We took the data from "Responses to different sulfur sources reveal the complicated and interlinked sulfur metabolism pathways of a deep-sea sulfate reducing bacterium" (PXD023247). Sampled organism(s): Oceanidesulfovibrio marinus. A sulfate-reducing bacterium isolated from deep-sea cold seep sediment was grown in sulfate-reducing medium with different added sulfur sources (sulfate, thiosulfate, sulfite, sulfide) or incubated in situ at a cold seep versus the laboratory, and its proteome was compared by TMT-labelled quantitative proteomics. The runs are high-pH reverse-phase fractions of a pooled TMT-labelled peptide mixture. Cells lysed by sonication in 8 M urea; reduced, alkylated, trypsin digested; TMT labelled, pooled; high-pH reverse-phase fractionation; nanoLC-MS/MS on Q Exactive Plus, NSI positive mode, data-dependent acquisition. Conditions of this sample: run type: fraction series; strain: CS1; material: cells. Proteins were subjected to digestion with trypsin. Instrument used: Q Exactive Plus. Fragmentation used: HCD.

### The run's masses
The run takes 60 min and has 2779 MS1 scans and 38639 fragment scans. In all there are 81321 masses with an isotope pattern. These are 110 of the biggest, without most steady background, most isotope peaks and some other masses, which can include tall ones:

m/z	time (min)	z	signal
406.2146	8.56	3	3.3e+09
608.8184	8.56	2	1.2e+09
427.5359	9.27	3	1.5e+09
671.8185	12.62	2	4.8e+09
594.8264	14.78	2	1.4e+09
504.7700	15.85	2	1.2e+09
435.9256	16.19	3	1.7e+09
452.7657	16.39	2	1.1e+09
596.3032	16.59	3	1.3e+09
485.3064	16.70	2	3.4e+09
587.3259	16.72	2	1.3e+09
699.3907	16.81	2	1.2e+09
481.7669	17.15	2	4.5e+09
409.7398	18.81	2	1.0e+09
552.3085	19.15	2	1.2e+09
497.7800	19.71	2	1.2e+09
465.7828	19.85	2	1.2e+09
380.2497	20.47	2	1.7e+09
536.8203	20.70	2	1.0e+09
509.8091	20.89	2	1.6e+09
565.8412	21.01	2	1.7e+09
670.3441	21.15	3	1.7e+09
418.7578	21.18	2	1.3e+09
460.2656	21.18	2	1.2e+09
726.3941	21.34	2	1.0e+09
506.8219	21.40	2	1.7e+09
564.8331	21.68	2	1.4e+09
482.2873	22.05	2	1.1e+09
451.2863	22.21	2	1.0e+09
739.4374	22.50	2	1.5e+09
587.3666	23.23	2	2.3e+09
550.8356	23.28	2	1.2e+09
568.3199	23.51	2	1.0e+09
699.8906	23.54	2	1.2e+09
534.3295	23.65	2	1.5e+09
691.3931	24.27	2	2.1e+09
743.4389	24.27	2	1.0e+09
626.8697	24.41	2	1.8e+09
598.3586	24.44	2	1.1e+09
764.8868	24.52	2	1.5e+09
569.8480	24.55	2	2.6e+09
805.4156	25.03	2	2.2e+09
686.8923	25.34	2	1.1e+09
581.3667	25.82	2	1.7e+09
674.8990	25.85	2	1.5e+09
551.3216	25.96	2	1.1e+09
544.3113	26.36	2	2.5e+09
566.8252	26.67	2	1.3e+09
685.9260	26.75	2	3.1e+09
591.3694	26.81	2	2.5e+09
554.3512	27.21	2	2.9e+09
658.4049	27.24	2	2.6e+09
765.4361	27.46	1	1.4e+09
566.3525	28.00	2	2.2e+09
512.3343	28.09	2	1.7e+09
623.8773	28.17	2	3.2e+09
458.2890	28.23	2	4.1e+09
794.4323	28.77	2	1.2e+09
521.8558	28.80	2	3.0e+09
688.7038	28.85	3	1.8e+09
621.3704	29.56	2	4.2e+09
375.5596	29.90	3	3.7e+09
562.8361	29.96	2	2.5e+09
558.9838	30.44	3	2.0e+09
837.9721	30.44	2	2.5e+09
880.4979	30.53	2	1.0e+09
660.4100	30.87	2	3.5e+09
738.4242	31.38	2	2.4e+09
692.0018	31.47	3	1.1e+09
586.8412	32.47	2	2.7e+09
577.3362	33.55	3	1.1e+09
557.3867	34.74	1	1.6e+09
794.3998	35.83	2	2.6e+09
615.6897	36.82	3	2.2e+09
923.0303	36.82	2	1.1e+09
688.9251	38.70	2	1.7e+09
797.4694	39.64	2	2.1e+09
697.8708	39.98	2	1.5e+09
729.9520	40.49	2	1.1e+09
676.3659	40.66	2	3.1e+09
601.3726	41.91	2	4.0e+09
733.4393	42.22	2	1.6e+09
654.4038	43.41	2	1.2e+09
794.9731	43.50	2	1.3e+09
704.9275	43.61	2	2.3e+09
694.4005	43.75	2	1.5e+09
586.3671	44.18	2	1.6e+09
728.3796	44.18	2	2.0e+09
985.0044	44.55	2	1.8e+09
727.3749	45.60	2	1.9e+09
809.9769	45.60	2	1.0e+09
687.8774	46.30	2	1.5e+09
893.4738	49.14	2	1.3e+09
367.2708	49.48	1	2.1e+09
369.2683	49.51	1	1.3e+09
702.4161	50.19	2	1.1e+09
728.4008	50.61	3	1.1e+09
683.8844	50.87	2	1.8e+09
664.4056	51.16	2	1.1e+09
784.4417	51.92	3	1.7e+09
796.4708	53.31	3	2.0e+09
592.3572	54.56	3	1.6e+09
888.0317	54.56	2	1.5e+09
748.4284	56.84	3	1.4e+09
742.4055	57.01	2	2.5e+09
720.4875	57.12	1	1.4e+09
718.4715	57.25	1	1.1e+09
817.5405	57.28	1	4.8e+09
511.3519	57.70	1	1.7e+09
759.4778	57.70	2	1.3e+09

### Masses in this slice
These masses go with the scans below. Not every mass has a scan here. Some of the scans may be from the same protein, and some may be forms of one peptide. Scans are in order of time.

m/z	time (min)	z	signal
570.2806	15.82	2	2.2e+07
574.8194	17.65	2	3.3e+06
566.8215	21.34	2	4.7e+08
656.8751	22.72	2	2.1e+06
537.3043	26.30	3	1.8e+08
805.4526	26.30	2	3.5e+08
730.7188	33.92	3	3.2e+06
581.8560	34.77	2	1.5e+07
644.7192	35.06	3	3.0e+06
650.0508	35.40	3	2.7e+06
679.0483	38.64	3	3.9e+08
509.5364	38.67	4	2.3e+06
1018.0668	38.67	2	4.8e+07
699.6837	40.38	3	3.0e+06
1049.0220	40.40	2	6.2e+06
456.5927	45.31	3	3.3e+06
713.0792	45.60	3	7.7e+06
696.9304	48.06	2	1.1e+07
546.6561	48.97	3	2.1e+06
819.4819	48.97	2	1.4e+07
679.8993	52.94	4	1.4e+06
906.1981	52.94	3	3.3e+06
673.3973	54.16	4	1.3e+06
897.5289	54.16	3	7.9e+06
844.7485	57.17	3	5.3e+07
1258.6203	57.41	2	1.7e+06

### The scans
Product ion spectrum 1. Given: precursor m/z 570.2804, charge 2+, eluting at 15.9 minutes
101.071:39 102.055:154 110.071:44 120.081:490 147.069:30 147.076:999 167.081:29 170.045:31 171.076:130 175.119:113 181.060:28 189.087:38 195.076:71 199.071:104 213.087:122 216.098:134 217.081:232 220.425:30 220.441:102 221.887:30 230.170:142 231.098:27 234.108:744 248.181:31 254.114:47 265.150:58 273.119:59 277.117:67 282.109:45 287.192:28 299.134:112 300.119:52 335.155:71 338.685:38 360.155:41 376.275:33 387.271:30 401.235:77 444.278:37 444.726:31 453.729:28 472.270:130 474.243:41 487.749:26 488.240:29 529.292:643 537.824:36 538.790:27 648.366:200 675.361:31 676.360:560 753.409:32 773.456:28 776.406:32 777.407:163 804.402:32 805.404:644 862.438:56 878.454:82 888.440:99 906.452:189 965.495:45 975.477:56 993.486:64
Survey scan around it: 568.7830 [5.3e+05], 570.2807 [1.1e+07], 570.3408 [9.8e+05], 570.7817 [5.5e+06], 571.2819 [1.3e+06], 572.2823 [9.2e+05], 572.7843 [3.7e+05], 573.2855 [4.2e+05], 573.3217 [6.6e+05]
Candidate: (tmt)-GNAGFETSQ
Match confidence: confident, 99%
Protein: Tripartite tricarboxylate transporter substrate binding protein (DQK91_02530, A0A6P1ZLY3)
Peak annotations: 101.071 [imm. Q]; 102.055 [imm. E]; 120.081 [imm. F]; 147.076 [y1]; 171.076 [int. TS-H2O]; 189.087 [int. TS]; 213.087 [int. ET-H2O]; 216.098 [y2-H2O]; 217.081 [y2-NH3]; 230.170 [cleaved tag]; 231.098 [int. ET]; 234.108 [y2]; 277.117 [int. FE]; 287.192 [b1]; 335.155 [y3]; 401.235 [b2]; 444.278 [a3]; 472.270 [b3]; 529.292 [b4]; 648.366 [a5]; 676.360 [b5]; 777.407 [a6]; 805.404 [b6]; 878.454 [a7]; 888.440 [b7-H2O]; 906.452 [b7]; 975.477 [b8-H2O]; 993.486 [b8]

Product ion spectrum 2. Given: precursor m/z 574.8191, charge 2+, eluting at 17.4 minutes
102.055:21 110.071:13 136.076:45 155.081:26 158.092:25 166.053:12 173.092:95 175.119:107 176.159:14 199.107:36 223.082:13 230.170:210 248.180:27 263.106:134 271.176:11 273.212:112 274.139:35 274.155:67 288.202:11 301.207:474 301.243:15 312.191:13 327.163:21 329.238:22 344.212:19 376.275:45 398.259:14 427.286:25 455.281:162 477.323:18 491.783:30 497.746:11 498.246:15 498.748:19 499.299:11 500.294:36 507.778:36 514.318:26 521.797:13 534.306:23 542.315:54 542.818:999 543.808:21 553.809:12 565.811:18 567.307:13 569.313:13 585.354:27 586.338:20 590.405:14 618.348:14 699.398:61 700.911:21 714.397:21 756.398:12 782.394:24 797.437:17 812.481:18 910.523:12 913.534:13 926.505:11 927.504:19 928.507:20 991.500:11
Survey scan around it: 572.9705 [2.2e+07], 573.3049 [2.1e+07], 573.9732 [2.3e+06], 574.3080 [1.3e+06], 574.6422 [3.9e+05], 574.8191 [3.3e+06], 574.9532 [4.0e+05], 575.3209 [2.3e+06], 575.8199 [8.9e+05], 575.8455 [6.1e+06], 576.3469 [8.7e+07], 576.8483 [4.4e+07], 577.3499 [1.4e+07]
Candidate: (tmt)-VQEQM(ox)LR
Match confidence: probable, 90%
Protein: Tripartite tricarboxylate transporter substrate binding protein (DQK91_02530, A0A6P1ZLY3)
Peak annotations: 102.055 [imm. E]; 158.092 [y1-NH3]; 175.119 [y1]; 230.170 [cleaved tag]; 271.176 [y2-NH3]; 288.202 [y2]; 301.243 [a1]; 329.238 [b1]; 499.299 [y4-CH4SO]; 542.818 [prec-CH4SO++]; 565.811 [prec-H2O++]; 569.313 [b3-NH3]; 586.338 [b3]; 714.397 [b4]; 756.398 [y6-CH4SO]; 797.437 [b5-CH4SO]; 910.523 [b6-CH4SO]

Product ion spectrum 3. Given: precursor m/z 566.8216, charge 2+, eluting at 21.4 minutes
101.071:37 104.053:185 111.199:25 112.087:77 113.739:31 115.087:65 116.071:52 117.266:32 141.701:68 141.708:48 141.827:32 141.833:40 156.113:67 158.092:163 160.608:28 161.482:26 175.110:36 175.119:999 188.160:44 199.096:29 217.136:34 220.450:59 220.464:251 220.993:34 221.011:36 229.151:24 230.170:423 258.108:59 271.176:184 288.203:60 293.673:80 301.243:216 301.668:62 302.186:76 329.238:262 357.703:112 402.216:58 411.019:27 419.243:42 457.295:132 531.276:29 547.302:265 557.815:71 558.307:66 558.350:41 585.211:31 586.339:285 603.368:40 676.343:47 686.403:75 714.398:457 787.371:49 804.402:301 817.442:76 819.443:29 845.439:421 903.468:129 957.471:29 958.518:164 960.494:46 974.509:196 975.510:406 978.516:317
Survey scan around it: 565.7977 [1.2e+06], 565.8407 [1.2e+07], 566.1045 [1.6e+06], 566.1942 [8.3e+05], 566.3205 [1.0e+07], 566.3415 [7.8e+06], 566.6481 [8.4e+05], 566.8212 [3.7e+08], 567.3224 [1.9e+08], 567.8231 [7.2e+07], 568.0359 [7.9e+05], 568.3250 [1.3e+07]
Compared with scan 2, this peptide measures about 16.00 Da lighter. Shared peaks include scan 2's b1, b3, b4, y1 and y2.
Candidate: (tmt)-VQEQMLR
Match confidence: confident, 99%
Protein: Tripartite tricarboxylate transporter substrate binding protein (DQK91_02530, A0A6P1ZLY3)
Peak annotations: 101.071 [imm. Q]; 104.053 [imm. M]; 112.087 [imm. R-NH3]; 158.092 [y1-NH3]; 175.119 [y1]; 230.170 [cleaved tag]; 258.108 [int. QE]; 271.176 [y2-NH3]; 288.203 [y2]; 301.243 [a1]; 329.238 [b1]; 402.216 [y3-NH3]; 419.243 [y3]; 457.295 [b2]; 547.302 [y4]; 557.815 [prec-H2O++]; 558.307 [prec-NH3++]; 558.350 [a3]; 586.339 [b3]; 676.343 [y5]; 686.403 [a4]; 714.398 [b4]; 787.371 [y6-NH3]; 804.402 [y6]; 817.442 [a5]; 845.439 [b5]; 958.518 [b6]

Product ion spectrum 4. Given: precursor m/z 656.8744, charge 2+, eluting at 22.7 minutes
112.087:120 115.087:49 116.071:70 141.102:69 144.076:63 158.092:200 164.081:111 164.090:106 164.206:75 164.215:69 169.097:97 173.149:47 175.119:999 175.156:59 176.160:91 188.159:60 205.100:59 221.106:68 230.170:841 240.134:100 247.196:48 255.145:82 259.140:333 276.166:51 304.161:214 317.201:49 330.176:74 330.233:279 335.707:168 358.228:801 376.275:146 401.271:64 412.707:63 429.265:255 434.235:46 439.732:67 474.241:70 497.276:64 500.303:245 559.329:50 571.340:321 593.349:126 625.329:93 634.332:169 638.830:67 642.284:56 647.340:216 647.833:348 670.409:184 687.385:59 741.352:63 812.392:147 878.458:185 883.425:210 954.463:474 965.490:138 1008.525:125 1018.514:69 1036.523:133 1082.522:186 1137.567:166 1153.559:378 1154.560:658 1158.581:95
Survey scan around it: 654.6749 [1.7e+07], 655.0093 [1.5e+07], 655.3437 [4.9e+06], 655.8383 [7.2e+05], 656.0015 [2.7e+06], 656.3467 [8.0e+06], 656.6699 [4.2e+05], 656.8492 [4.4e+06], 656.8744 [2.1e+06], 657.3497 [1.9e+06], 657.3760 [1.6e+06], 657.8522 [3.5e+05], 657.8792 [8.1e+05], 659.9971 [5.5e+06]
Candidate: (tmt)-SLEQPIGSPR
Match confidence: possible, 55%
Other candidates: other [possible, 45%]
Protein: Nickel-dependent lactate racemase (larA, A0ABX6NJG7), if the peptide is right
Peak annotations: 112.087 [imm. R-NH3]; 158.092 [y1-NH3]; 175.119 [y1]; 230.170 [cleaved tag]; 255.145 [y2-NH3]; 317.201 [b1]; 559.329 [b3]; 687.385 [b4]

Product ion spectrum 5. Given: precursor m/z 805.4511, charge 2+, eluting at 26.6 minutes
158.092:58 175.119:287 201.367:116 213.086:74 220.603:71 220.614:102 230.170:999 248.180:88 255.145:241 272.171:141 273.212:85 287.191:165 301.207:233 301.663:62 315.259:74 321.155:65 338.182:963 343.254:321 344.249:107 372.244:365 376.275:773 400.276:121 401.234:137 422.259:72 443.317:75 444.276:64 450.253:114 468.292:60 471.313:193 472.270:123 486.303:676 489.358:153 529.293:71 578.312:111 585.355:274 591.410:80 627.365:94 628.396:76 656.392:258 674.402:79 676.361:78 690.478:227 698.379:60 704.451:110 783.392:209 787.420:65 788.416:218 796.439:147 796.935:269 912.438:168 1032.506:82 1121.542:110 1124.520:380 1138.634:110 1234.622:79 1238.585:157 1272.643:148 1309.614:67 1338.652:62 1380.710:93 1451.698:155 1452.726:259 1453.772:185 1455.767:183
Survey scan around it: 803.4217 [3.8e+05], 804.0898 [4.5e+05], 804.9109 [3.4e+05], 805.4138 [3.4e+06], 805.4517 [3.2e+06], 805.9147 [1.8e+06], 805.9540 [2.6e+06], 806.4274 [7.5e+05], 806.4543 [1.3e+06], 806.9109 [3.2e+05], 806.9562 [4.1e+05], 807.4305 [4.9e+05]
Against scan 1, this peptide measures about 470.34 Da heavier. Recurring here: scan 1's b1, b2, b3, b4 and b5. Shifted by that mass: that scan's y2 to 704.451 (y4 here).
Candidate: (tmt)-GNAGFETSQIK(tmt)
Match confidence: confident, 99%
Protein: Tripartite tricarboxylate transporter substrate binding protein (DQK91_02530, A0A6P1ZLY3)
Peak annotations: 230.170 [cleaved tag]; 287.191 [b1]; 376.275 [y1]; 401.234 [b2]; 444.276 [a3]; 472.270 [b3]; 489.358 [y2]; 529.293 [b4]; 676.361 [b5]; 704.451 [y4]; 796.439 [prec-H2O++]; 796.935 [prec-NH3++]; 1121.542 [b9]; 1138.634 [y8]; 1234.622 [b10]

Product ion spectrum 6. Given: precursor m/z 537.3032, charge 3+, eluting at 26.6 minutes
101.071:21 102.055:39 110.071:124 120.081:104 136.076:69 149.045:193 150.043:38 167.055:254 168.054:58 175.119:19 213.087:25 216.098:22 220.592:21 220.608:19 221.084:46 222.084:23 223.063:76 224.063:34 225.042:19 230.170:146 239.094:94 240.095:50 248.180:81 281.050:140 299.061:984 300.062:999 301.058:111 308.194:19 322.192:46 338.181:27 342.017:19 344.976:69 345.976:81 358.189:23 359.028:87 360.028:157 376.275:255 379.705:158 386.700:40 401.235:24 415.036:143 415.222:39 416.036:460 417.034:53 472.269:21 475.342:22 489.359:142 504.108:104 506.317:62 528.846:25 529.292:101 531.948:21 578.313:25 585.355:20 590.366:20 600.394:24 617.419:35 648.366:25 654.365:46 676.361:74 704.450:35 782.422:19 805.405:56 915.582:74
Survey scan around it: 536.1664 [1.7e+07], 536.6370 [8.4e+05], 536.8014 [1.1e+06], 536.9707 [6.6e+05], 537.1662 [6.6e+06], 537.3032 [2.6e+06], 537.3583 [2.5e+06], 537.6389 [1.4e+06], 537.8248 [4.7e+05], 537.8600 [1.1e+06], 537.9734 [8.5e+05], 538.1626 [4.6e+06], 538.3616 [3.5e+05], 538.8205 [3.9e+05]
Same neutral mass as scan 5, in a different charge state and at about the same time. The peaks in common include scan 5's b2, b3, b4, b5, y1, y2 and y4.
Candidate: (tmt)-GNAGFETSQIK(tmt)
Match confidence: probable, 90%
Protein: Tripartite tricarboxylate transporter substrate binding protein (DQK91_02530, A0A6P1ZLY3)
Peak annotations: 101.071 [imm. Q]; 102.055 [imm. E]; 120.081 [imm. F]; 230.170 [cleaved tag]; 376.275 [y1]; 401.235 [b2]; 472.269 [b3]; 489.359 [y2]; 529.292 [b4]; 600.394 [y3-NH3]; 617.419 [y3]; 648.366 [a5]; 676.361 [b5]; 704.450 [y4]; 805.405 [b6]

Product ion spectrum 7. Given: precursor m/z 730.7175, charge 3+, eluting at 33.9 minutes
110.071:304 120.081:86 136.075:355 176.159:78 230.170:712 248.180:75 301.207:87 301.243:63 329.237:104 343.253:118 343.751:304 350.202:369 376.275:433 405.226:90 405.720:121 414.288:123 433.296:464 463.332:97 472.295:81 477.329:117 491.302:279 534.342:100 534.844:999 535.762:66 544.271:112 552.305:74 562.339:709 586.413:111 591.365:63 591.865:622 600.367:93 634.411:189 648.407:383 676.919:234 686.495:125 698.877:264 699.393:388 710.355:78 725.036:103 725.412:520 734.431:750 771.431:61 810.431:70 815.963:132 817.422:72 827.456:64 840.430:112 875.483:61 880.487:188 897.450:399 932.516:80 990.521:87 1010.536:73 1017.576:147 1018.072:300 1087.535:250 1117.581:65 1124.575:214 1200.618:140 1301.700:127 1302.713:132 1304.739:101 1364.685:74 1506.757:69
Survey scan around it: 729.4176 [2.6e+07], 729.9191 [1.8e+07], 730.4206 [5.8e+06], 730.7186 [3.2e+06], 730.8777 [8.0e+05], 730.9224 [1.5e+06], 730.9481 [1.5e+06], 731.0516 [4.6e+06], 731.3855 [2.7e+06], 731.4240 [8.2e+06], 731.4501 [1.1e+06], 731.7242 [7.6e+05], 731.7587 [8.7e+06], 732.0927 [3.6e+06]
Candidate: (tmt)-ALWGNSNDLYQHADK(tmt)
Match confidence: confident, 99%
Protein: Tripartite tricarboxylate transporter substrate binding protein (DQK91_02530, A0A6P1ZLY3)
Peak annotations: 110.071 [imm. H]; 136.075 [imm. Y]; 230.170 [cleaved tag]; 301.207 [b1]; 350.202 [y4++]; 376.275 [y1]; 405.226 [y5-H2O++]; 405.720 [y5-NH3++]; 414.288 [b2]; 491.302 [y2]; 552.305 [y7++]; 562.339 [y3]; 600.367 [b3]; 699.393 [y4]; 710.355 [y10++]; 725.036 [prec-NH3+++]; 771.431 [b5]; 810.431 [y5-NH3]; 827.456 [y5]; 990.521 [y6]; 1087.535 [b8]; 1200.618 [b9]

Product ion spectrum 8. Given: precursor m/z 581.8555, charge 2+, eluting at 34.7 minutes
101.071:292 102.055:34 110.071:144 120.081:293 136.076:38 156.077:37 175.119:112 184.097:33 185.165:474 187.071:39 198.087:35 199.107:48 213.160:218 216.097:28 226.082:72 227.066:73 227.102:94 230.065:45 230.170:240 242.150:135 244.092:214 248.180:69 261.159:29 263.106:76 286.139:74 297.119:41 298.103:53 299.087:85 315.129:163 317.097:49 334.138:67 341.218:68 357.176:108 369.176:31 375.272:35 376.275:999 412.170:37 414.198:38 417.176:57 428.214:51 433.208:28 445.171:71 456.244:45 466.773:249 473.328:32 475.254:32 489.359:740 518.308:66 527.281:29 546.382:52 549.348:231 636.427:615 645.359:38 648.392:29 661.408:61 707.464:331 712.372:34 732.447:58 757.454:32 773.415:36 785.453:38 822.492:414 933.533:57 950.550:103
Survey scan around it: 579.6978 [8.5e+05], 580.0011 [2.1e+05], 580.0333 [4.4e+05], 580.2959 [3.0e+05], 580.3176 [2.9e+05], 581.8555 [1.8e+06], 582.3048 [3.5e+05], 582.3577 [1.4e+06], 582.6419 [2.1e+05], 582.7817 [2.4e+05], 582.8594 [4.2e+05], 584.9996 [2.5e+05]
Candidate: VLQDAFLK(tmt)
Match confidence: confident, 99%
Protein: Tripartite tricarboxylate transporter substrate binding protein (DQK91_02530, A0A6P1ZLY3)
Peak annotations: 101.071 [imm. Q]; 120.081 [imm. F]; 185.165 [a2]; 187.071 [int. DA]; 213.160 [b2]; 216.097 [int. QD-CO]; 230.170 [cleaved tag]; 242.150 [int. LQ]; 244.092 [int. QD]; 261.159 [int. FL]; 315.129 [int. QDA]; 334.138 [int. DAF]; 341.218 [b3]; 357.176 [int. LQD]; 376.275 [y1]; 428.214 [int. LQDA]; 456.244 [b4]; 466.773 [y6-H2O++]; 489.359 [y2]; 527.281 [b5]; 636.427 [y3]; 707.464 [y4]; 822.492 [y5]; 950.550 [y6]

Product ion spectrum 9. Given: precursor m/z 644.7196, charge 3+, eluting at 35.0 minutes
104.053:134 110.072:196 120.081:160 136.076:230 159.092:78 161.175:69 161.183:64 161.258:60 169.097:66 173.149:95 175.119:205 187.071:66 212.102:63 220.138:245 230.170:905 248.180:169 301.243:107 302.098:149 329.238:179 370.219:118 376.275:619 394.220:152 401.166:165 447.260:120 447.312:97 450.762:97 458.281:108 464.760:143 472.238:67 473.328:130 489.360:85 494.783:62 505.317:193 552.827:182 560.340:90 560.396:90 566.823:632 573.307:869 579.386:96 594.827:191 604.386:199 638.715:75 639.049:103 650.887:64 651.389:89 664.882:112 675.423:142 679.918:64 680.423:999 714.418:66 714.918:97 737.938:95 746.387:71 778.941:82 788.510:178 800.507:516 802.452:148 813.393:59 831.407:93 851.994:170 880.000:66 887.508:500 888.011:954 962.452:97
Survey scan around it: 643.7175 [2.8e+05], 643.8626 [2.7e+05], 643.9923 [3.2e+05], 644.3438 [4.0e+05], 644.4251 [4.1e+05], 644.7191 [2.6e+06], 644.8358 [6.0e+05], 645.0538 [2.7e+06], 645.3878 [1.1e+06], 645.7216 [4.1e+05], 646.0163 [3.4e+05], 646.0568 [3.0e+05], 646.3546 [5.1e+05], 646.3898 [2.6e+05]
Candidate: (tmt)-VEDW(ox)K(tmt)PVVEK(tmt)
Match confidence: probable, 90%
Protein: Tripartite tricarboxylate transporter substrate binding protein (DQK91_02530, A0A6P1ZLY3)
Peak annotations: 159.092 [imm. W]; 230.170 [cleaved tag]; 301.243 [a1]; 329.238 [b1]; 376.275 [y1]; 458.281 [b2]; 505.317 [y2]; 560.340 [int. W(ox)K(tmt)]; 566.823 [b5++]; 573.307 [b3]; 579.386 [y6++]; 604.386 [y3]; 638.715 [prec-H2O+++]; 639.049 [prec-NH3+++]; 664.882 [b7++]; 680.423 [y7++]; 714.418 [b8++]; 714.918 [b8++ isotope]; 737.938 [y8++]; 778.941 [b9++]; 800.507 [y5]; 802.452 [y9++]

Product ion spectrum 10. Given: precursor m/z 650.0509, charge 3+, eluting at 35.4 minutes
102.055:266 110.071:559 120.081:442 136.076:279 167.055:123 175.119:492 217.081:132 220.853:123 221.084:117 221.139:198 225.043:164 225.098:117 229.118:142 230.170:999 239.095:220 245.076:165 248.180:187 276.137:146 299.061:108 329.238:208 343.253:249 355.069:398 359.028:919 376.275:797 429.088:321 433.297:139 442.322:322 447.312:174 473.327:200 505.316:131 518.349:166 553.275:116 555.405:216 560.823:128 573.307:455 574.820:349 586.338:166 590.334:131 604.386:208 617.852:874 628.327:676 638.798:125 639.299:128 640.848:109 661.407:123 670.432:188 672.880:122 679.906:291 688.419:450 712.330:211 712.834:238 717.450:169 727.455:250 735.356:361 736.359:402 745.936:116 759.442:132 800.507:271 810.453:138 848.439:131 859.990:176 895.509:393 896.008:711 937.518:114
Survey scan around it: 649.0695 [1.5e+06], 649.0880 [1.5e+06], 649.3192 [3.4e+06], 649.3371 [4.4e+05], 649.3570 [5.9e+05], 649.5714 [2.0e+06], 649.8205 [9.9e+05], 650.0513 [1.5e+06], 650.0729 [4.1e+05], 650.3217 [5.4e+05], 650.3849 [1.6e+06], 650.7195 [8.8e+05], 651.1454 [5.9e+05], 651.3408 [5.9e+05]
Relative to scan 9, the neutral mass is about 15.99 Da heavier. Recurring here: that scan's b1, b3, y1, y2, y3 and y5. Moved by the same mass, divided by the ion's charge: that scan's b5++ to 574.820, b7++ to 672.880, y7++ to 688.419, y8++ to 745.936, y9++ to 810.453.
Candidate: (tmt)-VEDW(diox)K(tmt)PVVEK(tmt)
Match confidence: probable, 90%
Protein: Tripartite tricarboxylate transporter substrate binding protein (DQK91_02530, A0A6P1ZLY3)
Peak annotations: 102.055 [imm. E]; 230.170 [cleaved tag]; 329.238 [b1]; 376.275 [y1]; 505.316 [y2]; 573.307 [b3]; 574.820 [b5++]; 604.386 [y3]; 672.880 [b7++]; 679.906 [y7-NH3++]; 688.419 [y7++]; 745.936 [y8++]; 800.507 [y5]; 810.453 [y9++]

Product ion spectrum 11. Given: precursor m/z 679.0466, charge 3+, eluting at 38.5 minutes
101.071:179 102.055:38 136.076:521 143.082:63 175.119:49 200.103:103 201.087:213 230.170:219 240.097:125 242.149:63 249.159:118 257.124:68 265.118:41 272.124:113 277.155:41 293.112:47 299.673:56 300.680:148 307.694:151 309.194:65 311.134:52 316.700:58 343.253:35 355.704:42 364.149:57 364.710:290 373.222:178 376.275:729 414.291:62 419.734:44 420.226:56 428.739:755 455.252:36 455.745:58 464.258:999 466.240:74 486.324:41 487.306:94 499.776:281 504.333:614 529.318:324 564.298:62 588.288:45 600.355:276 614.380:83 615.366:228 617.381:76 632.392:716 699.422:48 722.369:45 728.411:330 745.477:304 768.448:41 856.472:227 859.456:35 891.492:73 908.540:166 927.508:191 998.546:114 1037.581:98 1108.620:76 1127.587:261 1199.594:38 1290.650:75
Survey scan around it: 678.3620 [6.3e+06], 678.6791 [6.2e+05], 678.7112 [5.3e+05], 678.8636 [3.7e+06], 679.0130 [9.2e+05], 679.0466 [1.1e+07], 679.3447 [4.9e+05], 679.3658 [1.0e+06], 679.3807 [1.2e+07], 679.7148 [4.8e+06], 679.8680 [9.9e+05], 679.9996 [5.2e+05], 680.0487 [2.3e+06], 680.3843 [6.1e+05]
Candidate: (tmt)-ALDAQQAAEYIQQK(tmt)
Match confidence: confident, 99%
Protein: Tripartite tricarboxylate transporter substrate binding protein (DQK91_02530, A0A6P1ZLY3)
Peak annotations: 101.071 [imm. Q]; 102.055 [imm. E]; 136.076 [imm. Y]; 143.082 [int. AA]; 200.103 [int. AQ]; 201.087 [int. AE]; 230.170 [cleaved tag]; 242.149 [int. IQ]; 249.159 [int. YI-CO]; 257.124 [int. QQ]; 265.118 [int. EY-CO]; 272.124 [int. AAE]; 277.155 [int. YI]; 293.112 [int. EY]; 316.700 [y3++]; 364.149 [int. AEY]; 376.275 [y1]; 414.291 [b2]; 486.324 [y2-H2O]; 487.306 [y2-NH3]; 504.333 [y2]; 529.318 [b3]; 600.355 [b4]; 614.380 [y3-H2O]; 615.366 [y3-NH3]; 632.392 [y3]; 728.411 [b5]; 745.477 [y4]; 856.472 [b6]; 859.456 [y13-NH3++]; 908.540 [y5]; 927.508 [b7]; 998.546 [b8]; 1037.581 [y6]; 1108.620 [y7]; 1127.587 [b9]; 1290.650 [b10]

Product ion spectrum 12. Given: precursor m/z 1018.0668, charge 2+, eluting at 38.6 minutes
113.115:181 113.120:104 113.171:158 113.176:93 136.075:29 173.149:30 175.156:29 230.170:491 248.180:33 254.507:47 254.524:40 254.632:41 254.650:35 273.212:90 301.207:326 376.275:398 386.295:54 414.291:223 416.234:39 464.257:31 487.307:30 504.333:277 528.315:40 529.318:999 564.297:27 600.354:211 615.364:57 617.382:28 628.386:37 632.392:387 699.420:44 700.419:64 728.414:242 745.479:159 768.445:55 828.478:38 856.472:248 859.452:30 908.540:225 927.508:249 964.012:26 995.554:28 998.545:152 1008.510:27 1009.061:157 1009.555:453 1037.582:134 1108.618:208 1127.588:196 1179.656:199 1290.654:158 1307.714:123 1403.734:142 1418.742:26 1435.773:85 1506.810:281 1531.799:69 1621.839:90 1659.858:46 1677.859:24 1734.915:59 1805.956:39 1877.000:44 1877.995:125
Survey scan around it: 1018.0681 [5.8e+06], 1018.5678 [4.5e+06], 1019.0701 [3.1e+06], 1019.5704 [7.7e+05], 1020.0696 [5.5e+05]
The same neutral mass as scan 11, in a different charge state and at about the same time. The peaks in common include scan 11's b10, y1, y2, y3, y4, y5, y6 and y7.
Candidate: (tmt)-ALDAQQAAEYIQQK(tmt)
Match confidence: confident, 99%
Protein: Tripartite tricarboxylate transporter substrate binding protein (DQK91_02530, A0A6P1ZLY3)
Peak annotations: 136.075 [imm. Y]; 230.170 [cleaved tag]; 273.212 [a1]; 301.207 [b1]; 376.275 [y1]; 386.295 [a2]; 414.291 [b2]; 487.307 [y2-NH3]; 504.333 [y2]; 529.318 [b3]; 600.354 [b4]; 615.364 [y3-NH3]; 632.392 [y3]; 700.419 [a5]; 728.414 [b5]; 745.479 [y4]; 828.478 [a6]; 856.472 [b6]; 859.452 [y13-NH3++]; 908.540 [y5]; 927.508 [b7]; 998.545 [b8]; 1009.061 [prec-H2O++]; 1009.555 [prec-NH3++]; 1037.582 [y6]; 1108.618 [y7]; 1127.588 [b9]; 1179.656 [y8]; 1290.654 [b10]; 1307.714 [y9]; 1403.734 [b11]; 1418.742 [y10-NH3]; 1435.773 [y10]; 1506.810 [y11]; 1531.799 [b12]; 1621.839 [y12]; 1659.858 [b13]; 1734.915 [y13]

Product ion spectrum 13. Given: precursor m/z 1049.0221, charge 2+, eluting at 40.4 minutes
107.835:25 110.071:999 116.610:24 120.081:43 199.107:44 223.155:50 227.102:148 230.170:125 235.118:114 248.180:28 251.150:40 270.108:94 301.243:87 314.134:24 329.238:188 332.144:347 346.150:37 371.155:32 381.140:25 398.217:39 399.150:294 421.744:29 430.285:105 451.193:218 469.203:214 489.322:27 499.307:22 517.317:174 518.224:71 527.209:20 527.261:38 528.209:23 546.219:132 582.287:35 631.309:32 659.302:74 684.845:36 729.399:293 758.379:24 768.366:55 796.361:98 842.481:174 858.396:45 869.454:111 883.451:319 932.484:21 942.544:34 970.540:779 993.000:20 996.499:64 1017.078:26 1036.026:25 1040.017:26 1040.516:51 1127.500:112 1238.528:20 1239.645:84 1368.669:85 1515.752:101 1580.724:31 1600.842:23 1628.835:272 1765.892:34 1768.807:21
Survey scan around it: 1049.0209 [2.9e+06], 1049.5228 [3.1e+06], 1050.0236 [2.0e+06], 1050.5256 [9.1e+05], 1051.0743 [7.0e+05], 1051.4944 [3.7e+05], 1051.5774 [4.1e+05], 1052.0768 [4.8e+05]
Candidate: (tmt)-VTSPDIQPGDEFLHPES
Match confidence: confident, 99%
Protein: Efflux RND transporter periplasmic adaptor subunit (E8L03_17480, A0ABX6NKD8)
Peak annotations: 110.071 [imm. H]; 120.081 [imm. F]; 199.107 [int. PE-CO]; 223.155 [int. LH-CO]; 227.102 [int. PE]; 230.170 [cleaved tag]; 235.118 [int. HP]; 251.150 [int. LH]; 270.108 [int. PGD]; 301.243 [a1]; 314.134 [y3-H2O]; 329.238 [b1]; 332.144 [y3]; 398.217 [int. FLH]; 399.150 [int. PGDE]; 430.285 [b2]; 451.193 [y4-H2O]; 469.203 [y4]; 489.322 [a3]; 499.307 [b3-H2O]; 517.317 [b3]; 527.261 [int. EFLH]; 546.219 [int. PGDEF]; 582.287 [y5]; 659.302 [int. PGDEFL]; 729.399 [b5]; 842.481 [b6]; 858.396 [y7]; 883.451 [b14++]; 942.544 [a7]; 970.540 [b7]; 996.499 [b16++]; 1040.017 [prec-H2O++]; 1040.516 [prec-H2O++ isotope]; 1127.500 [y10]; 1238.528 [y11-NH3]; 1239.645 [b10]; 1515.752 [b12]; 1580.724 [y14]; 1600.842 [a13]; 1628.835 [b13]; 1765.892 [b14]; 1768.807 [y16]

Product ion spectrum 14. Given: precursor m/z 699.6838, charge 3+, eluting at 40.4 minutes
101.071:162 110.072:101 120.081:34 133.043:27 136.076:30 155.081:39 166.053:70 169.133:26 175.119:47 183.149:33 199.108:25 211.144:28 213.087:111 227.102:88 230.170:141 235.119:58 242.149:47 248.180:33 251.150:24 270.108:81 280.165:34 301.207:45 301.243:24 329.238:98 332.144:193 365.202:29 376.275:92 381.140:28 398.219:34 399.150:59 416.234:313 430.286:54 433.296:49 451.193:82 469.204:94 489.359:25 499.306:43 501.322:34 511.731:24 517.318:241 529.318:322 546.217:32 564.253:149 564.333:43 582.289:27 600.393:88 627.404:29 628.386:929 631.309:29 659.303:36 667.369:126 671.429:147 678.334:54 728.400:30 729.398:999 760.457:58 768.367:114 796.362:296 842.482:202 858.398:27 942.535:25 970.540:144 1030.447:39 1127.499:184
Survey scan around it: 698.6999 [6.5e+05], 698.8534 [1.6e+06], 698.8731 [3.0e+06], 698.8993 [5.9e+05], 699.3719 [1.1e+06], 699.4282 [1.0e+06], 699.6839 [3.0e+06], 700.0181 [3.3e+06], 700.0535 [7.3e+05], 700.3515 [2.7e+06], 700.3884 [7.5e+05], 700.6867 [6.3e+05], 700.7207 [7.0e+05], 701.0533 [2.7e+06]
The same neutral mass as scan 13, in a different charge state and at about the same time. Shared peaks include scan 13's b5, b6, b7, y3, y4, y5, y7 and y10.
Candidate: (tmt)-VTSPDIQPGDEFLHPES
Match confidence: confident, 99%
Protein: Efflux RND transporter periplasmic adaptor subunit (E8L03_17480, A0ABX6NKD8)
Peak annotations: 101.071 [imm. Q]; 110.072 [imm. H]; 120.081 [imm. F]; 230.170 [cleaved tag]; 270.108 [int. PGD]; 301.243 [a1]; 329.238 [b1]; 332.144 [y3]; 398.219 [int. FLH]; 399.150 [int. PGDE]; 430.286 [b2]; 451.193 [y4-H2O]; 469.204 [y4]; 499.306 [b3-H2O]; 517.318 [b3]; 546.217 [int. PGDEF]; 564.253 [y10++]; 582.289 [y5]; 659.303 [int. PGDEFL]; 729.398 [b5]; 842.482 [b6]; 858.398 [y7]; 970.540 [b7]; 1030.447 [y9]; 1127.499 [y10]

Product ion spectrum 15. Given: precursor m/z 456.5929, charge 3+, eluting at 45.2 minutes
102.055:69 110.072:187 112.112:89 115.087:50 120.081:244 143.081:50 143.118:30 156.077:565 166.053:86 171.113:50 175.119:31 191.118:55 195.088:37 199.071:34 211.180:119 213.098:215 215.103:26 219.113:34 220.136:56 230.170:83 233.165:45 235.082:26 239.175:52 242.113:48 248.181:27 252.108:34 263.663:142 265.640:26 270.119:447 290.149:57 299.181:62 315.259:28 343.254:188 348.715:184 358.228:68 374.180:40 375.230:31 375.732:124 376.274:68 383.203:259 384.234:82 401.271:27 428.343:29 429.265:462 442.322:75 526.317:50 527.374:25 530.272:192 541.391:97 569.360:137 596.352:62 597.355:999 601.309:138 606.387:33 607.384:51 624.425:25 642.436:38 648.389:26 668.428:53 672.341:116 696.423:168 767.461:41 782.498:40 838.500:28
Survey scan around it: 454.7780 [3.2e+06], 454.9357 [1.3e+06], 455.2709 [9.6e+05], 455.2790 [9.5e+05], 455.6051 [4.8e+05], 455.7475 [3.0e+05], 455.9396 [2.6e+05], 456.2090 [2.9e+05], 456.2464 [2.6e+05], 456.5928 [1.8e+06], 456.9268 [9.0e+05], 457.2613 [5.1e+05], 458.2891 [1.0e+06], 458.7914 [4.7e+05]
Candidate: (tmt)-GAAPAVAAFLGGH
Match confidence: confident, 99%
Protein: Tripartite tricarboxylate transporter substrate binding protein (DQK91_02530, A0A6P1ZLY3)
Peak annotations: 110.072 [imm. H]; 115.087 [int. AA-CO]; 120.081 [imm. F]; 143.081 [int. AA]; 143.118 [int. AV-CO]; 156.077 [y1]; 171.113 [int. AV]; 191.118 [int. AF-CO]; 195.088 [y2-H2O]; 213.098 [y2]; 219.113 [int. AF]; 230.170 [cleaved tag]; 252.108 [y3-H2O]; 265.640 [y5++]; 270.119 [y3]; 290.149 [int. AAF]; 358.228 [b2]; 383.203 [y4]; 401.271 [a3]; 429.265 [b3]; 526.317 [b4]; 530.272 [y5]; 569.360 [a5]; 597.355 [b5]; 601.309 [y6]; 668.428 [a6]; 672.341 [y7]; 696.423 [b6]; 767.461 [b7]; 838.500 [b8]

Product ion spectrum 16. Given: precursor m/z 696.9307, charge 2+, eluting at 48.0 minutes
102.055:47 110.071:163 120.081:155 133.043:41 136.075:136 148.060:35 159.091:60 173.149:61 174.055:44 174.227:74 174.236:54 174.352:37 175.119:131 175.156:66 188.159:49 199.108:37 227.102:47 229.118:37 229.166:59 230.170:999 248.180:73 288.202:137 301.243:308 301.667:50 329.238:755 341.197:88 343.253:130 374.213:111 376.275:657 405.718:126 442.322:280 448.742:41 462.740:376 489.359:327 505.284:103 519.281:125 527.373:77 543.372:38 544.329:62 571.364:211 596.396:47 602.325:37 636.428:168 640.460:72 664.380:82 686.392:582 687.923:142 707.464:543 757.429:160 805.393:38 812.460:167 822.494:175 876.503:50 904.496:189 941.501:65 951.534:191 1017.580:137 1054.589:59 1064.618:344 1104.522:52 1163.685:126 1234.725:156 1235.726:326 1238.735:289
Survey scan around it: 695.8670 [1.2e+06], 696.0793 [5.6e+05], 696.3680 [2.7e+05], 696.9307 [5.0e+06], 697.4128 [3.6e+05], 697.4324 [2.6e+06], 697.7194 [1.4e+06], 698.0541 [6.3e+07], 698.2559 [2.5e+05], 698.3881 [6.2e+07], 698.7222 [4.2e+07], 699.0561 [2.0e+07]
Against scan 8, this peptide measures about 230.15 Da heavier. Recurring here: that scan's y1, y2, y3, y4 and y5. Moved by the same mass: that scan's b3 to 571.364, b4 to 686.392, b5 to 757.429.
Candidate: (tmt)-VLQ(deam)DAFLK(tmt)
Match confidence: confident, 99%
Protein: Tripartite tricarboxylate transporter substrate binding protein (DQK91_02530, A0A6P1ZLY3)
Peak annotations: 120.081 [imm. F]; 230.170 [cleaved tag]; 301.243 [a1]; 329.238 [b1]; 376.275 [y1]; 442.322 [b2]; 489.359 [y2]; 543.372 [a3]; 571.364 [b3]; 636.428 [y3]; 686.392 [b4]; 687.923 [prec-H2O++]; 707.464 [y4]; 757.429 [b5]; 822.494 [y5]; 876.503 [a6]; 904.496 [b6]; 951.534 [y6]; 1017.580 [b7]; 1064.618 [y7]

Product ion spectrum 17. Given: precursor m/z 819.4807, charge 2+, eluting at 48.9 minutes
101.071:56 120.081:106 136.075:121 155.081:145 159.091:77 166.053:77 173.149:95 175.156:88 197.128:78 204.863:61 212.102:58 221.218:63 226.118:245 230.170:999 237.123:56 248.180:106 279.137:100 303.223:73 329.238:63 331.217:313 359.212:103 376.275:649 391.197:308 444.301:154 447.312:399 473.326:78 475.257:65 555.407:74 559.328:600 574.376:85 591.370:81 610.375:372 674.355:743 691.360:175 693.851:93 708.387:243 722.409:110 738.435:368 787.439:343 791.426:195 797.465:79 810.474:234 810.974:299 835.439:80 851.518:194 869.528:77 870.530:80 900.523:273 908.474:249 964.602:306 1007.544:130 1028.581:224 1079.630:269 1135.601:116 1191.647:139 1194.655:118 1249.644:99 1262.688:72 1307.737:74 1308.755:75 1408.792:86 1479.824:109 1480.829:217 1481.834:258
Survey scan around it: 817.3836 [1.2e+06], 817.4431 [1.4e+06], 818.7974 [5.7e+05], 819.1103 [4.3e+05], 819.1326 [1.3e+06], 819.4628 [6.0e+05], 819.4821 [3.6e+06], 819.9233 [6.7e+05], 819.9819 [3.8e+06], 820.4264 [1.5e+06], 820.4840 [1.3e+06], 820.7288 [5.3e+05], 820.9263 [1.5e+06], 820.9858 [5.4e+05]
Candidate: (tmt)-TLDDLIQYAK(tmt)
Match confidence: confident, 99%
Protein: Tripartite tricarboxylate transporter substrate binding protein (DQK91_02530, A0A6P1ZLY3)
Peak annotations: 101.071 [imm. Q]; 136.075 [imm. Y]; 230.170 [cleaved tag]; 303.223 [a1]; 331.217 [b1]; 376.275 [y1]; 444.301 [b2]; 447.312 [y2]; 559.328 [b3]; 610.375 [y3]; 674.355 [b4]; 738.435 [y4]; 787.439 [b5]; 810.474 [prec-H2O++]; 810.974 [prec-H2O++ isotope]; 851.518 [y5]; 900.523 [b6]; 964.602 [y6]; 1028.581 [b7]; 1079.630 [y7]; 1191.647 [b8]; 1194.655 [y8]; 1262.688 [b9]; 1307.737 [y9]

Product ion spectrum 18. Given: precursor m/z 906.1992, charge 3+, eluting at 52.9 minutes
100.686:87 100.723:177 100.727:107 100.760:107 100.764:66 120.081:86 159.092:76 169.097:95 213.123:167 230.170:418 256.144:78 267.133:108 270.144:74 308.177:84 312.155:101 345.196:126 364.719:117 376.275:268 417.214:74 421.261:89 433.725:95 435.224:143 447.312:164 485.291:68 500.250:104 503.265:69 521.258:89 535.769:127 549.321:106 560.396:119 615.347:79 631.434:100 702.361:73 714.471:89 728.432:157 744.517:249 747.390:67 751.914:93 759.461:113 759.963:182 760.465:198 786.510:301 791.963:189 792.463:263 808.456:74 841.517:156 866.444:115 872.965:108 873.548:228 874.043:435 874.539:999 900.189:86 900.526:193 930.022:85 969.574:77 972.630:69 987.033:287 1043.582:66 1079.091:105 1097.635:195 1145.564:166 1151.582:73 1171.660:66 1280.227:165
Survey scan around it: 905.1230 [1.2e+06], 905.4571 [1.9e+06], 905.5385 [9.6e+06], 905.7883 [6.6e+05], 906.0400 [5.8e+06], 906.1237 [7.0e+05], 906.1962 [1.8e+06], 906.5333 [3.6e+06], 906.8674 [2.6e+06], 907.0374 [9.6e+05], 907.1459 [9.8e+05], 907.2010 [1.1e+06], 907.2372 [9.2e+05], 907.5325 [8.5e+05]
Candidate: (tmt)-DSAAQSQLDK(tmt)LELDLALAK(tmt)
Match confidence: confident, 99%
Protein: Efflux RND transporter periplasmic adaptor subunit (E8L03_17480, A0ABX6NKD8)
Peak annotations: 230.170 [cleaved tag]; 345.196 [b1]; 376.275 [y1]; 447.312 [y2]; 503.265 [b3]; 560.396 [y3]; 631.434 [y4]; 702.361 [b5]; 744.517 [y5]; 751.914 [b10++]; 786.510 [y10++]; 808.456 [b11++]; 900.189 [prec-H2O+++]; 900.526 [prec-NH3+++]; 972.630 [y7]; 987.033 [b14++]; 1043.582 [b15++]; 1079.091 [b16++]; 1145.564 [b9]

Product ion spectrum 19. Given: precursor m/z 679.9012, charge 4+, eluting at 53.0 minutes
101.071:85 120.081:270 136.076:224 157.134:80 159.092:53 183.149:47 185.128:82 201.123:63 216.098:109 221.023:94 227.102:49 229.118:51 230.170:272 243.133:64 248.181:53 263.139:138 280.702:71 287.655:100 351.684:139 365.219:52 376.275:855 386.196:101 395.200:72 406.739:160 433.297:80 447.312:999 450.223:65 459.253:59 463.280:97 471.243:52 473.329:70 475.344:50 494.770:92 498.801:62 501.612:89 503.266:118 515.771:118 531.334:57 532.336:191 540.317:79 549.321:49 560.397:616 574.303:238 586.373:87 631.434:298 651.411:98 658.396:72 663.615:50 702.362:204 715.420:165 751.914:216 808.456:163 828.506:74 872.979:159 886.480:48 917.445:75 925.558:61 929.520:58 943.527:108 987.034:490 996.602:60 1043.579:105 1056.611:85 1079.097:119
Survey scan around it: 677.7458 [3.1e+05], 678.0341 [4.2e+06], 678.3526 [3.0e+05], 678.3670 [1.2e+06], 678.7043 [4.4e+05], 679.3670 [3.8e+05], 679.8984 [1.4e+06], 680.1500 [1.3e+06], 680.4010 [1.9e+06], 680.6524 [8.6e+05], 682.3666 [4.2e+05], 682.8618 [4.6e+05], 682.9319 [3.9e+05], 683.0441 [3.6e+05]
Same neutral mass as scan 18, in a different charge state and at about the same time. Recurring here: scan 18's b11++, b14++, b15++, b16++, y1, y2, y3 and y4.
Candidate: (tmt)-DSAAQSQLDK(tmt)LELDLALAK(tmt)
Match confidence: confident, 99%
Protein: Efflux RND transporter periplasmic adaptor subunit (E8L03_17480, A0ABX6NKD8)
Peak annotations: 101.071 [imm. Q]; 157.134 [int. LA-CO]; 185.128 [int. LA]; 201.123 [int. LD-CO]; 216.098 [int. QS]; 229.118 [int. LD]; 230.170 [cleaved tag]; 243.133 [int. LE]; 280.702 [y3++]; 376.275 [y1]; 447.312 [y2]; 471.243 [int. LELD]; 503.266 [b3]; 560.397 [y3]; 574.303 [b4]; 586.373 [int. LDK(tmt)]; 631.434 [y4]; 702.362 [b5]; 715.420 [int. DK(tmt)LE]; 751.914 [b10++]; 808.456 [b11++]; 872.979 [b12++]; 917.445 [b7]; 929.520 [b13++]; 987.034 [b14++]; 1043.579 [b15++]; 1079.097 [b16++]

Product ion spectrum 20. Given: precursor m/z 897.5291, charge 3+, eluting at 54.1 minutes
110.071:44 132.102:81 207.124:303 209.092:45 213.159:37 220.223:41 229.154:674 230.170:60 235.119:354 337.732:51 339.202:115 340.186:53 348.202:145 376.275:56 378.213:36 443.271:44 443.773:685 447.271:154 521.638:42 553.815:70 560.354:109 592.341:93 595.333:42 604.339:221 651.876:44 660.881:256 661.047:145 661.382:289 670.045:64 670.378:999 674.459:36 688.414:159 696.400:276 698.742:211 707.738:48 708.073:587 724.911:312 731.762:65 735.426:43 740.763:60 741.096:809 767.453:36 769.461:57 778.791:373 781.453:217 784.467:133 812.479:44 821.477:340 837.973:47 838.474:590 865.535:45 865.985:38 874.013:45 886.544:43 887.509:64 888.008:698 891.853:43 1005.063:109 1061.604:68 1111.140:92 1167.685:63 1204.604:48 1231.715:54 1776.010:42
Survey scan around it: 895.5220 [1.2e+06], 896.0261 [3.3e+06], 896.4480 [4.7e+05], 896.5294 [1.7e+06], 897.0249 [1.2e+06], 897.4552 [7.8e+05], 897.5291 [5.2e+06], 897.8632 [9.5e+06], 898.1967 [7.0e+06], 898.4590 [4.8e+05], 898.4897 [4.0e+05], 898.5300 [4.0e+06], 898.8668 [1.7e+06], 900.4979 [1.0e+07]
Candidate: (tmt)-SK(tmt)PDGYTIAGINVPHIVLQPL
Match confidence: confident, 99%
Protein: Tripartite tricarboxylate transporter substrate binding protein (DQK91_02530, A0A6P1ZLY3)
Peak annotations: 110.071 [imm. H]; 132.102 [y1]; 207.124 [int. PH-CO]; 213.159 [int. IV]; 229.154 [y2]; 230.170 [cleaved tag]; 235.119 [int. PH]; 337.732 [b2++]; 339.202 [y3-H2O]; 340.186 [y3-NH3]; 348.202 [int. PHI]; 443.773 [b4++]; 447.271 [int. VPHI]; 553.815 [b6++]; 560.354 [int. PHIVL]; 595.333 [b7-H2O++]; 604.339 [b7++]; 651.876 [b8-H2O++]; 660.881 [b8++]; 661.382 [b8++ isotope]; 674.459 [b2]; 688.414 [int. PHIVLQ]; 696.400 [b9++]; 724.911 [b10++]; 781.453 [b11++]; 784.467 [y15-NH3++]; 838.474 [b12++]; 886.544 [b4]; 888.008 [b13++]; 891.853 [prec-NH3+++]; 1005.063 [b15++]; 1061.604 [b16++]; 1111.140 [b17++]; 1167.685 [b18++]; 1231.715 [b19++]

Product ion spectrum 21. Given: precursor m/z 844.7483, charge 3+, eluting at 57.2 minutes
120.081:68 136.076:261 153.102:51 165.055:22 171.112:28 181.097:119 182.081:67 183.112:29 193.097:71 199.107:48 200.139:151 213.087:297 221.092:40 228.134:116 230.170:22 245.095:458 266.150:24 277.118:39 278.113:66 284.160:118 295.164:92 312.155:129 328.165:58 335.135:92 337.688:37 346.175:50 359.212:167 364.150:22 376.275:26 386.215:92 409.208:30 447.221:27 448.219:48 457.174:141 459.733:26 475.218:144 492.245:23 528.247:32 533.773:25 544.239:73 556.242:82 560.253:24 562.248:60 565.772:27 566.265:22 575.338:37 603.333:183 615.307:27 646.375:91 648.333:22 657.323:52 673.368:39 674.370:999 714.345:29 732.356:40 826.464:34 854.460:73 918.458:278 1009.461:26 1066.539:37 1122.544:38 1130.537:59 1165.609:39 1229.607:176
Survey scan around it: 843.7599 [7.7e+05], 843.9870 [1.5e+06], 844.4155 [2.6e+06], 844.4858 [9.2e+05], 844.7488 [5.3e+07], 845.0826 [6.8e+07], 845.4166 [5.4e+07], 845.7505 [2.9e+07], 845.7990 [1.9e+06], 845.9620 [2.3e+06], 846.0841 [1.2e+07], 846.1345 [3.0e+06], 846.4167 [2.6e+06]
Candidate: (tmt)-EPFAPM(ox)PDVPTFESLGYNLY
Match confidence: probable, 90%
Protein: Tripartite tricarboxylate transporter substrate binding protein (DQK91_02530, A0A6P1ZLY3)
Peak annotations: 120.081 [imm. F]; 136.076 [imm. Y]; 171.112 [int. LG]; 181.097 [int. PT-H2O]; 182.081 [y1]; 193.097 [int. GY-CO]; 199.107 [int. PT]; 200.139 [int. NL-CO]; 213.087 [int. PD]; 221.092 [int. GY]; 228.134 [int. NL]; 230.170 [cleaved tag]; 245.095 [int. PM(ox)]; 277.118 [int. FE]; 278.113 [int. YN]; 295.164 [y2]; 312.155 [int. PDV]; 328.165 [int. PTF-H2O]; 335.135 [int. GYN]; 346.175 [int. PTF]; 359.212 [b1]; 364.150 [int. FES]; 409.208 [y3]; 448.219 [int. LGYN]; 457.174 [int. PM(ox)PD]; 475.218 [int. PTFE]; 556.242 [int. PM(ox)PDV]; 560.253 [int. PFAPM(ox)]; 562.248 [int. PTFES]; 575.338 [a3]; 603.333 [b3]; 646.375 [a4]; 657.323 [int. PDVPTF]; 674.370 [b4]; 854.460 [b6-CH4SO]; 918.458 [b6]; 1066.539 [b8-CH4SO]; 1130.537 [b8]; 1165.609 [b9-CH4SO]; 1229.607 [b9]

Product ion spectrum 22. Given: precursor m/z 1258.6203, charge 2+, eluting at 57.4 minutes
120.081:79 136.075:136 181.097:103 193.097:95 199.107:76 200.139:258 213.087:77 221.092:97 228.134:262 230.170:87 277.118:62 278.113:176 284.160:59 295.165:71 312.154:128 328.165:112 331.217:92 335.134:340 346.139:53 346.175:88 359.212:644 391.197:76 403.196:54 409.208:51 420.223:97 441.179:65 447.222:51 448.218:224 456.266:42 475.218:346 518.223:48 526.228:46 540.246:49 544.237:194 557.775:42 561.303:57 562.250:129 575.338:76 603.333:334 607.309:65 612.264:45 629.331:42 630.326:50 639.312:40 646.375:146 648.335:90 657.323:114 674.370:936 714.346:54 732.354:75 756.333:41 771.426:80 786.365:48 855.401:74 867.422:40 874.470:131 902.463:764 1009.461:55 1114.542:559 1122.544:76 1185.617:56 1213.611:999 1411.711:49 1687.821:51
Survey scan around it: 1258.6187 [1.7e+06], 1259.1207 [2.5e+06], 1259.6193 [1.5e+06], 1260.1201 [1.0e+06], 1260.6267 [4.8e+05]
Against scan 21, this peptide measures about 16.00 Da lighter. The peaks in common include scan 21's b1, b3, b4, y2 and y3. Moved by the same mass: scan 21's b6 to 902.463, b8 to 1114.542, b9 to 1213.611.
Candidate: (tmt)-EPFAPMPDVPTFESLGYNLY
Match confidence: confident, 99%
Protein: Tripartite tricarboxylate transporter substrate binding protein (DQK91_02530, A0A6P1ZLY3)
Peak annotations: 120.081 [imm. F]; 136.075 [imm. Y]; 181.097 [int. PT-H2O]; 193.097 [int. GY-CO]; 199.107 [int. PT]; 200.139 [int. NL-CO]; 213.087 [int. PD]; 221.092 [int. GY]; 228.134 [int. NL]; 230.170 [cleaved tag]; 277.118 [int. FE]; 278.113 [int. YN]; 295.165 [y2]; 312.154 [int. PDV]; 328.165 [int. PTF-H2O]; 331.217 [a1]; 335.134 [int. GYN]; 346.175 [int. PTF]; 359.212 [b1]; 391.197 [y3-H2O]; 409.208 [y3]; 441.179 [int. PMPD]; 448.218 [int. LGYN]; 456.266 [b2]; 475.218 [int. PTFE]; 540.246 [int. PMPDV]; 562.250 [int. PTFES]; 575.338 [a3]; 603.333 [b3]; 612.264 [y5-NH3]; 646.375 [a4]; 657.323 [int. PDVPTF]; 674.370 [b4]; 771.426 [b5]; 874.470 [a6]; 902.463 [b6]; 1114.542 [b8]; 1185.617 [a9]; 1213.611 [b9]; 1411.711 [b11]; 1687.821 [b13]

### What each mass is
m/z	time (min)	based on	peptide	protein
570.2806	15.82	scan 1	(tmt)-GNAGFETSQ	Tripartite tricarboxylate transporter substrate binding protein (A0A6P1ZLY3)
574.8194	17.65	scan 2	(tmt)-VQEQM(ox)LR	Tripartite tricarboxylate transporter substrate binding protein (A0A6P1ZLY3)
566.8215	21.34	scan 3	(tmt)-VQEQMLR	Tripartite tricarboxylate transporter substrate binding protein (A0A6P1ZLY3)
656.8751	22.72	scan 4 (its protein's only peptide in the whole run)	(tmt)-SLEQPIGSPR (uncertain)	larA, if the peptide is right (rests on one peptide)
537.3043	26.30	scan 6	(tmt)-GNAGFETSQIK(tmt)	Tripartite tricarboxylate transporter substrate binding protein (A0A6P1ZLY3)
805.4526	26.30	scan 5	(tmt)-GNAGFETSQIK(tmt)	Tripartite tricarboxylate transporter substrate binding protein (A0A6P1ZLY3)
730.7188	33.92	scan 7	(tmt)-ALWGNSNDLYQHADK(tmt)	Tripartite tricarboxylate transporter substrate binding protein (A0A6P1ZLY3)
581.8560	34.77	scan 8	VLQDAFLK(tmt)	Tripartite tricarboxylate transporter substrate binding protein (A0A6P1ZLY3)
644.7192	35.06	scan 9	(tmt)-VEDW(ox)K(tmt)PVVEK(tmt)	Tripartite tricarboxylate transporter substrate binding protein (A0A6P1ZLY3)
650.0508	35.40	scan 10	(tmt)-VEDW(diox)K(tmt)PVVEK(tmt)	Tripartite tricarboxylate transporter substrate binding protein (A0A6P1ZLY3)
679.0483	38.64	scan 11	(tmt)-ALDAQQAAEYIQQK(tmt)	Tripartite tricarboxylate transporter substrate binding protein (A0A6P1ZLY3)
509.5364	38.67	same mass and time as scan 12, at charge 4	(tmt)-ALDAQQAAEYIQQK(tmt)	Tripartite tricarboxylate transporter substrate binding protein (A0A6P1ZLY3)
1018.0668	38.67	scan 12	(tmt)-ALDAQQAAEYIQQK(tmt)	Tripartite tricarboxylate transporter substrate binding protein (A0A6P1ZLY3)
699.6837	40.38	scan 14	(tmt)-VTSPDIQPGDEFLHPES	Efflux RND transporter periplasmic adaptor subunit (A0ABX6NKD8)
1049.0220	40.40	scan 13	(tmt)-VTSPDIQPGDEFLHPES	Efflux RND transporter periplasmic adaptor subunit (A0ABX6NKD8)
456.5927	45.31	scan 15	(tmt)-GAAPAVAAFLGGH	Tripartite tricarboxylate transporter substrate binding protein (A0A6P1ZLY3)
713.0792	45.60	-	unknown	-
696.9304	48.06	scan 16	(tmt)-VLQ(deam)DAFLK(tmt)	Tripartite tricarboxylate transporter substrate binding protein (A0A6P1ZLY3)
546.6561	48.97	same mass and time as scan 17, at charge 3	(tmt)-TLDDLIQYAK(tmt)	Tripartite tricarboxylate transporter substrate binding protein (A0A6P1ZLY3)
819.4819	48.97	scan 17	(tmt)-TLDDLIQYAK(tmt)	Tripartite tricarboxylate transporter substrate binding protein (A0A6P1ZLY3)
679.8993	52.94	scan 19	(tmt)-DSAAQSQLDK(tmt)LELDLALAK(tmt)	Efflux RND transporter periplasmic adaptor subunit (A0ABX6NKD8)
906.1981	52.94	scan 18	(tmt)-DSAAQSQLDK(tmt)LELDLALAK(tmt)	Efflux RND transporter periplasmic adaptor subunit (A0ABX6NKD8)
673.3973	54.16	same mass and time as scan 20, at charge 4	(tmt)-SK(tmt)PDGYTIAGINVPHIVLQPL	Tripartite tricarboxylate transporter substrate binding protein (A0A6P1ZLY3)
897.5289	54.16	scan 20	(tmt)-SK(tmt)PDGYTIAGINVPHIVLQPL	Tripartite tricarboxylate transporter substrate binding protein (A0A6P1ZLY3)
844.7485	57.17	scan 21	(tmt)-EPFAPM(ox)PDVPTFESLGYNLY	Tripartite tricarboxylate transporter substrate binding protein (A0A6P1ZLY3)
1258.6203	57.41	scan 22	(tmt)-EPFAPMPDVPTFESLGYNLY	Tripartite tricarboxylate transporter substrate binding protein (A0A6P1ZLY3)

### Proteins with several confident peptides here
- Scans 1, 2, 3, 5, 6, 7, 8, 9, 10, 11, 12, 15, 16, 17, 20, 21 and 22: 11 peptides of Tripartite tricarboxylate transporter substrate binding protein (DQK91_02530, A0A6P1ZLY3). These scans cover residues 82-102, 105-115, 137-146, 185-197, 200-214, 224-243, 263-270, 277-283 and 290-313 of its 316 residues.
- Scans 13, 14, 18 and 19: 2 peptides of Efflux RND transporter periplasmic adaptor subunit (E8L03_17480, A0ABX6NKD8). These scans cover residues 134-152 and 333-349 of its 349 residues.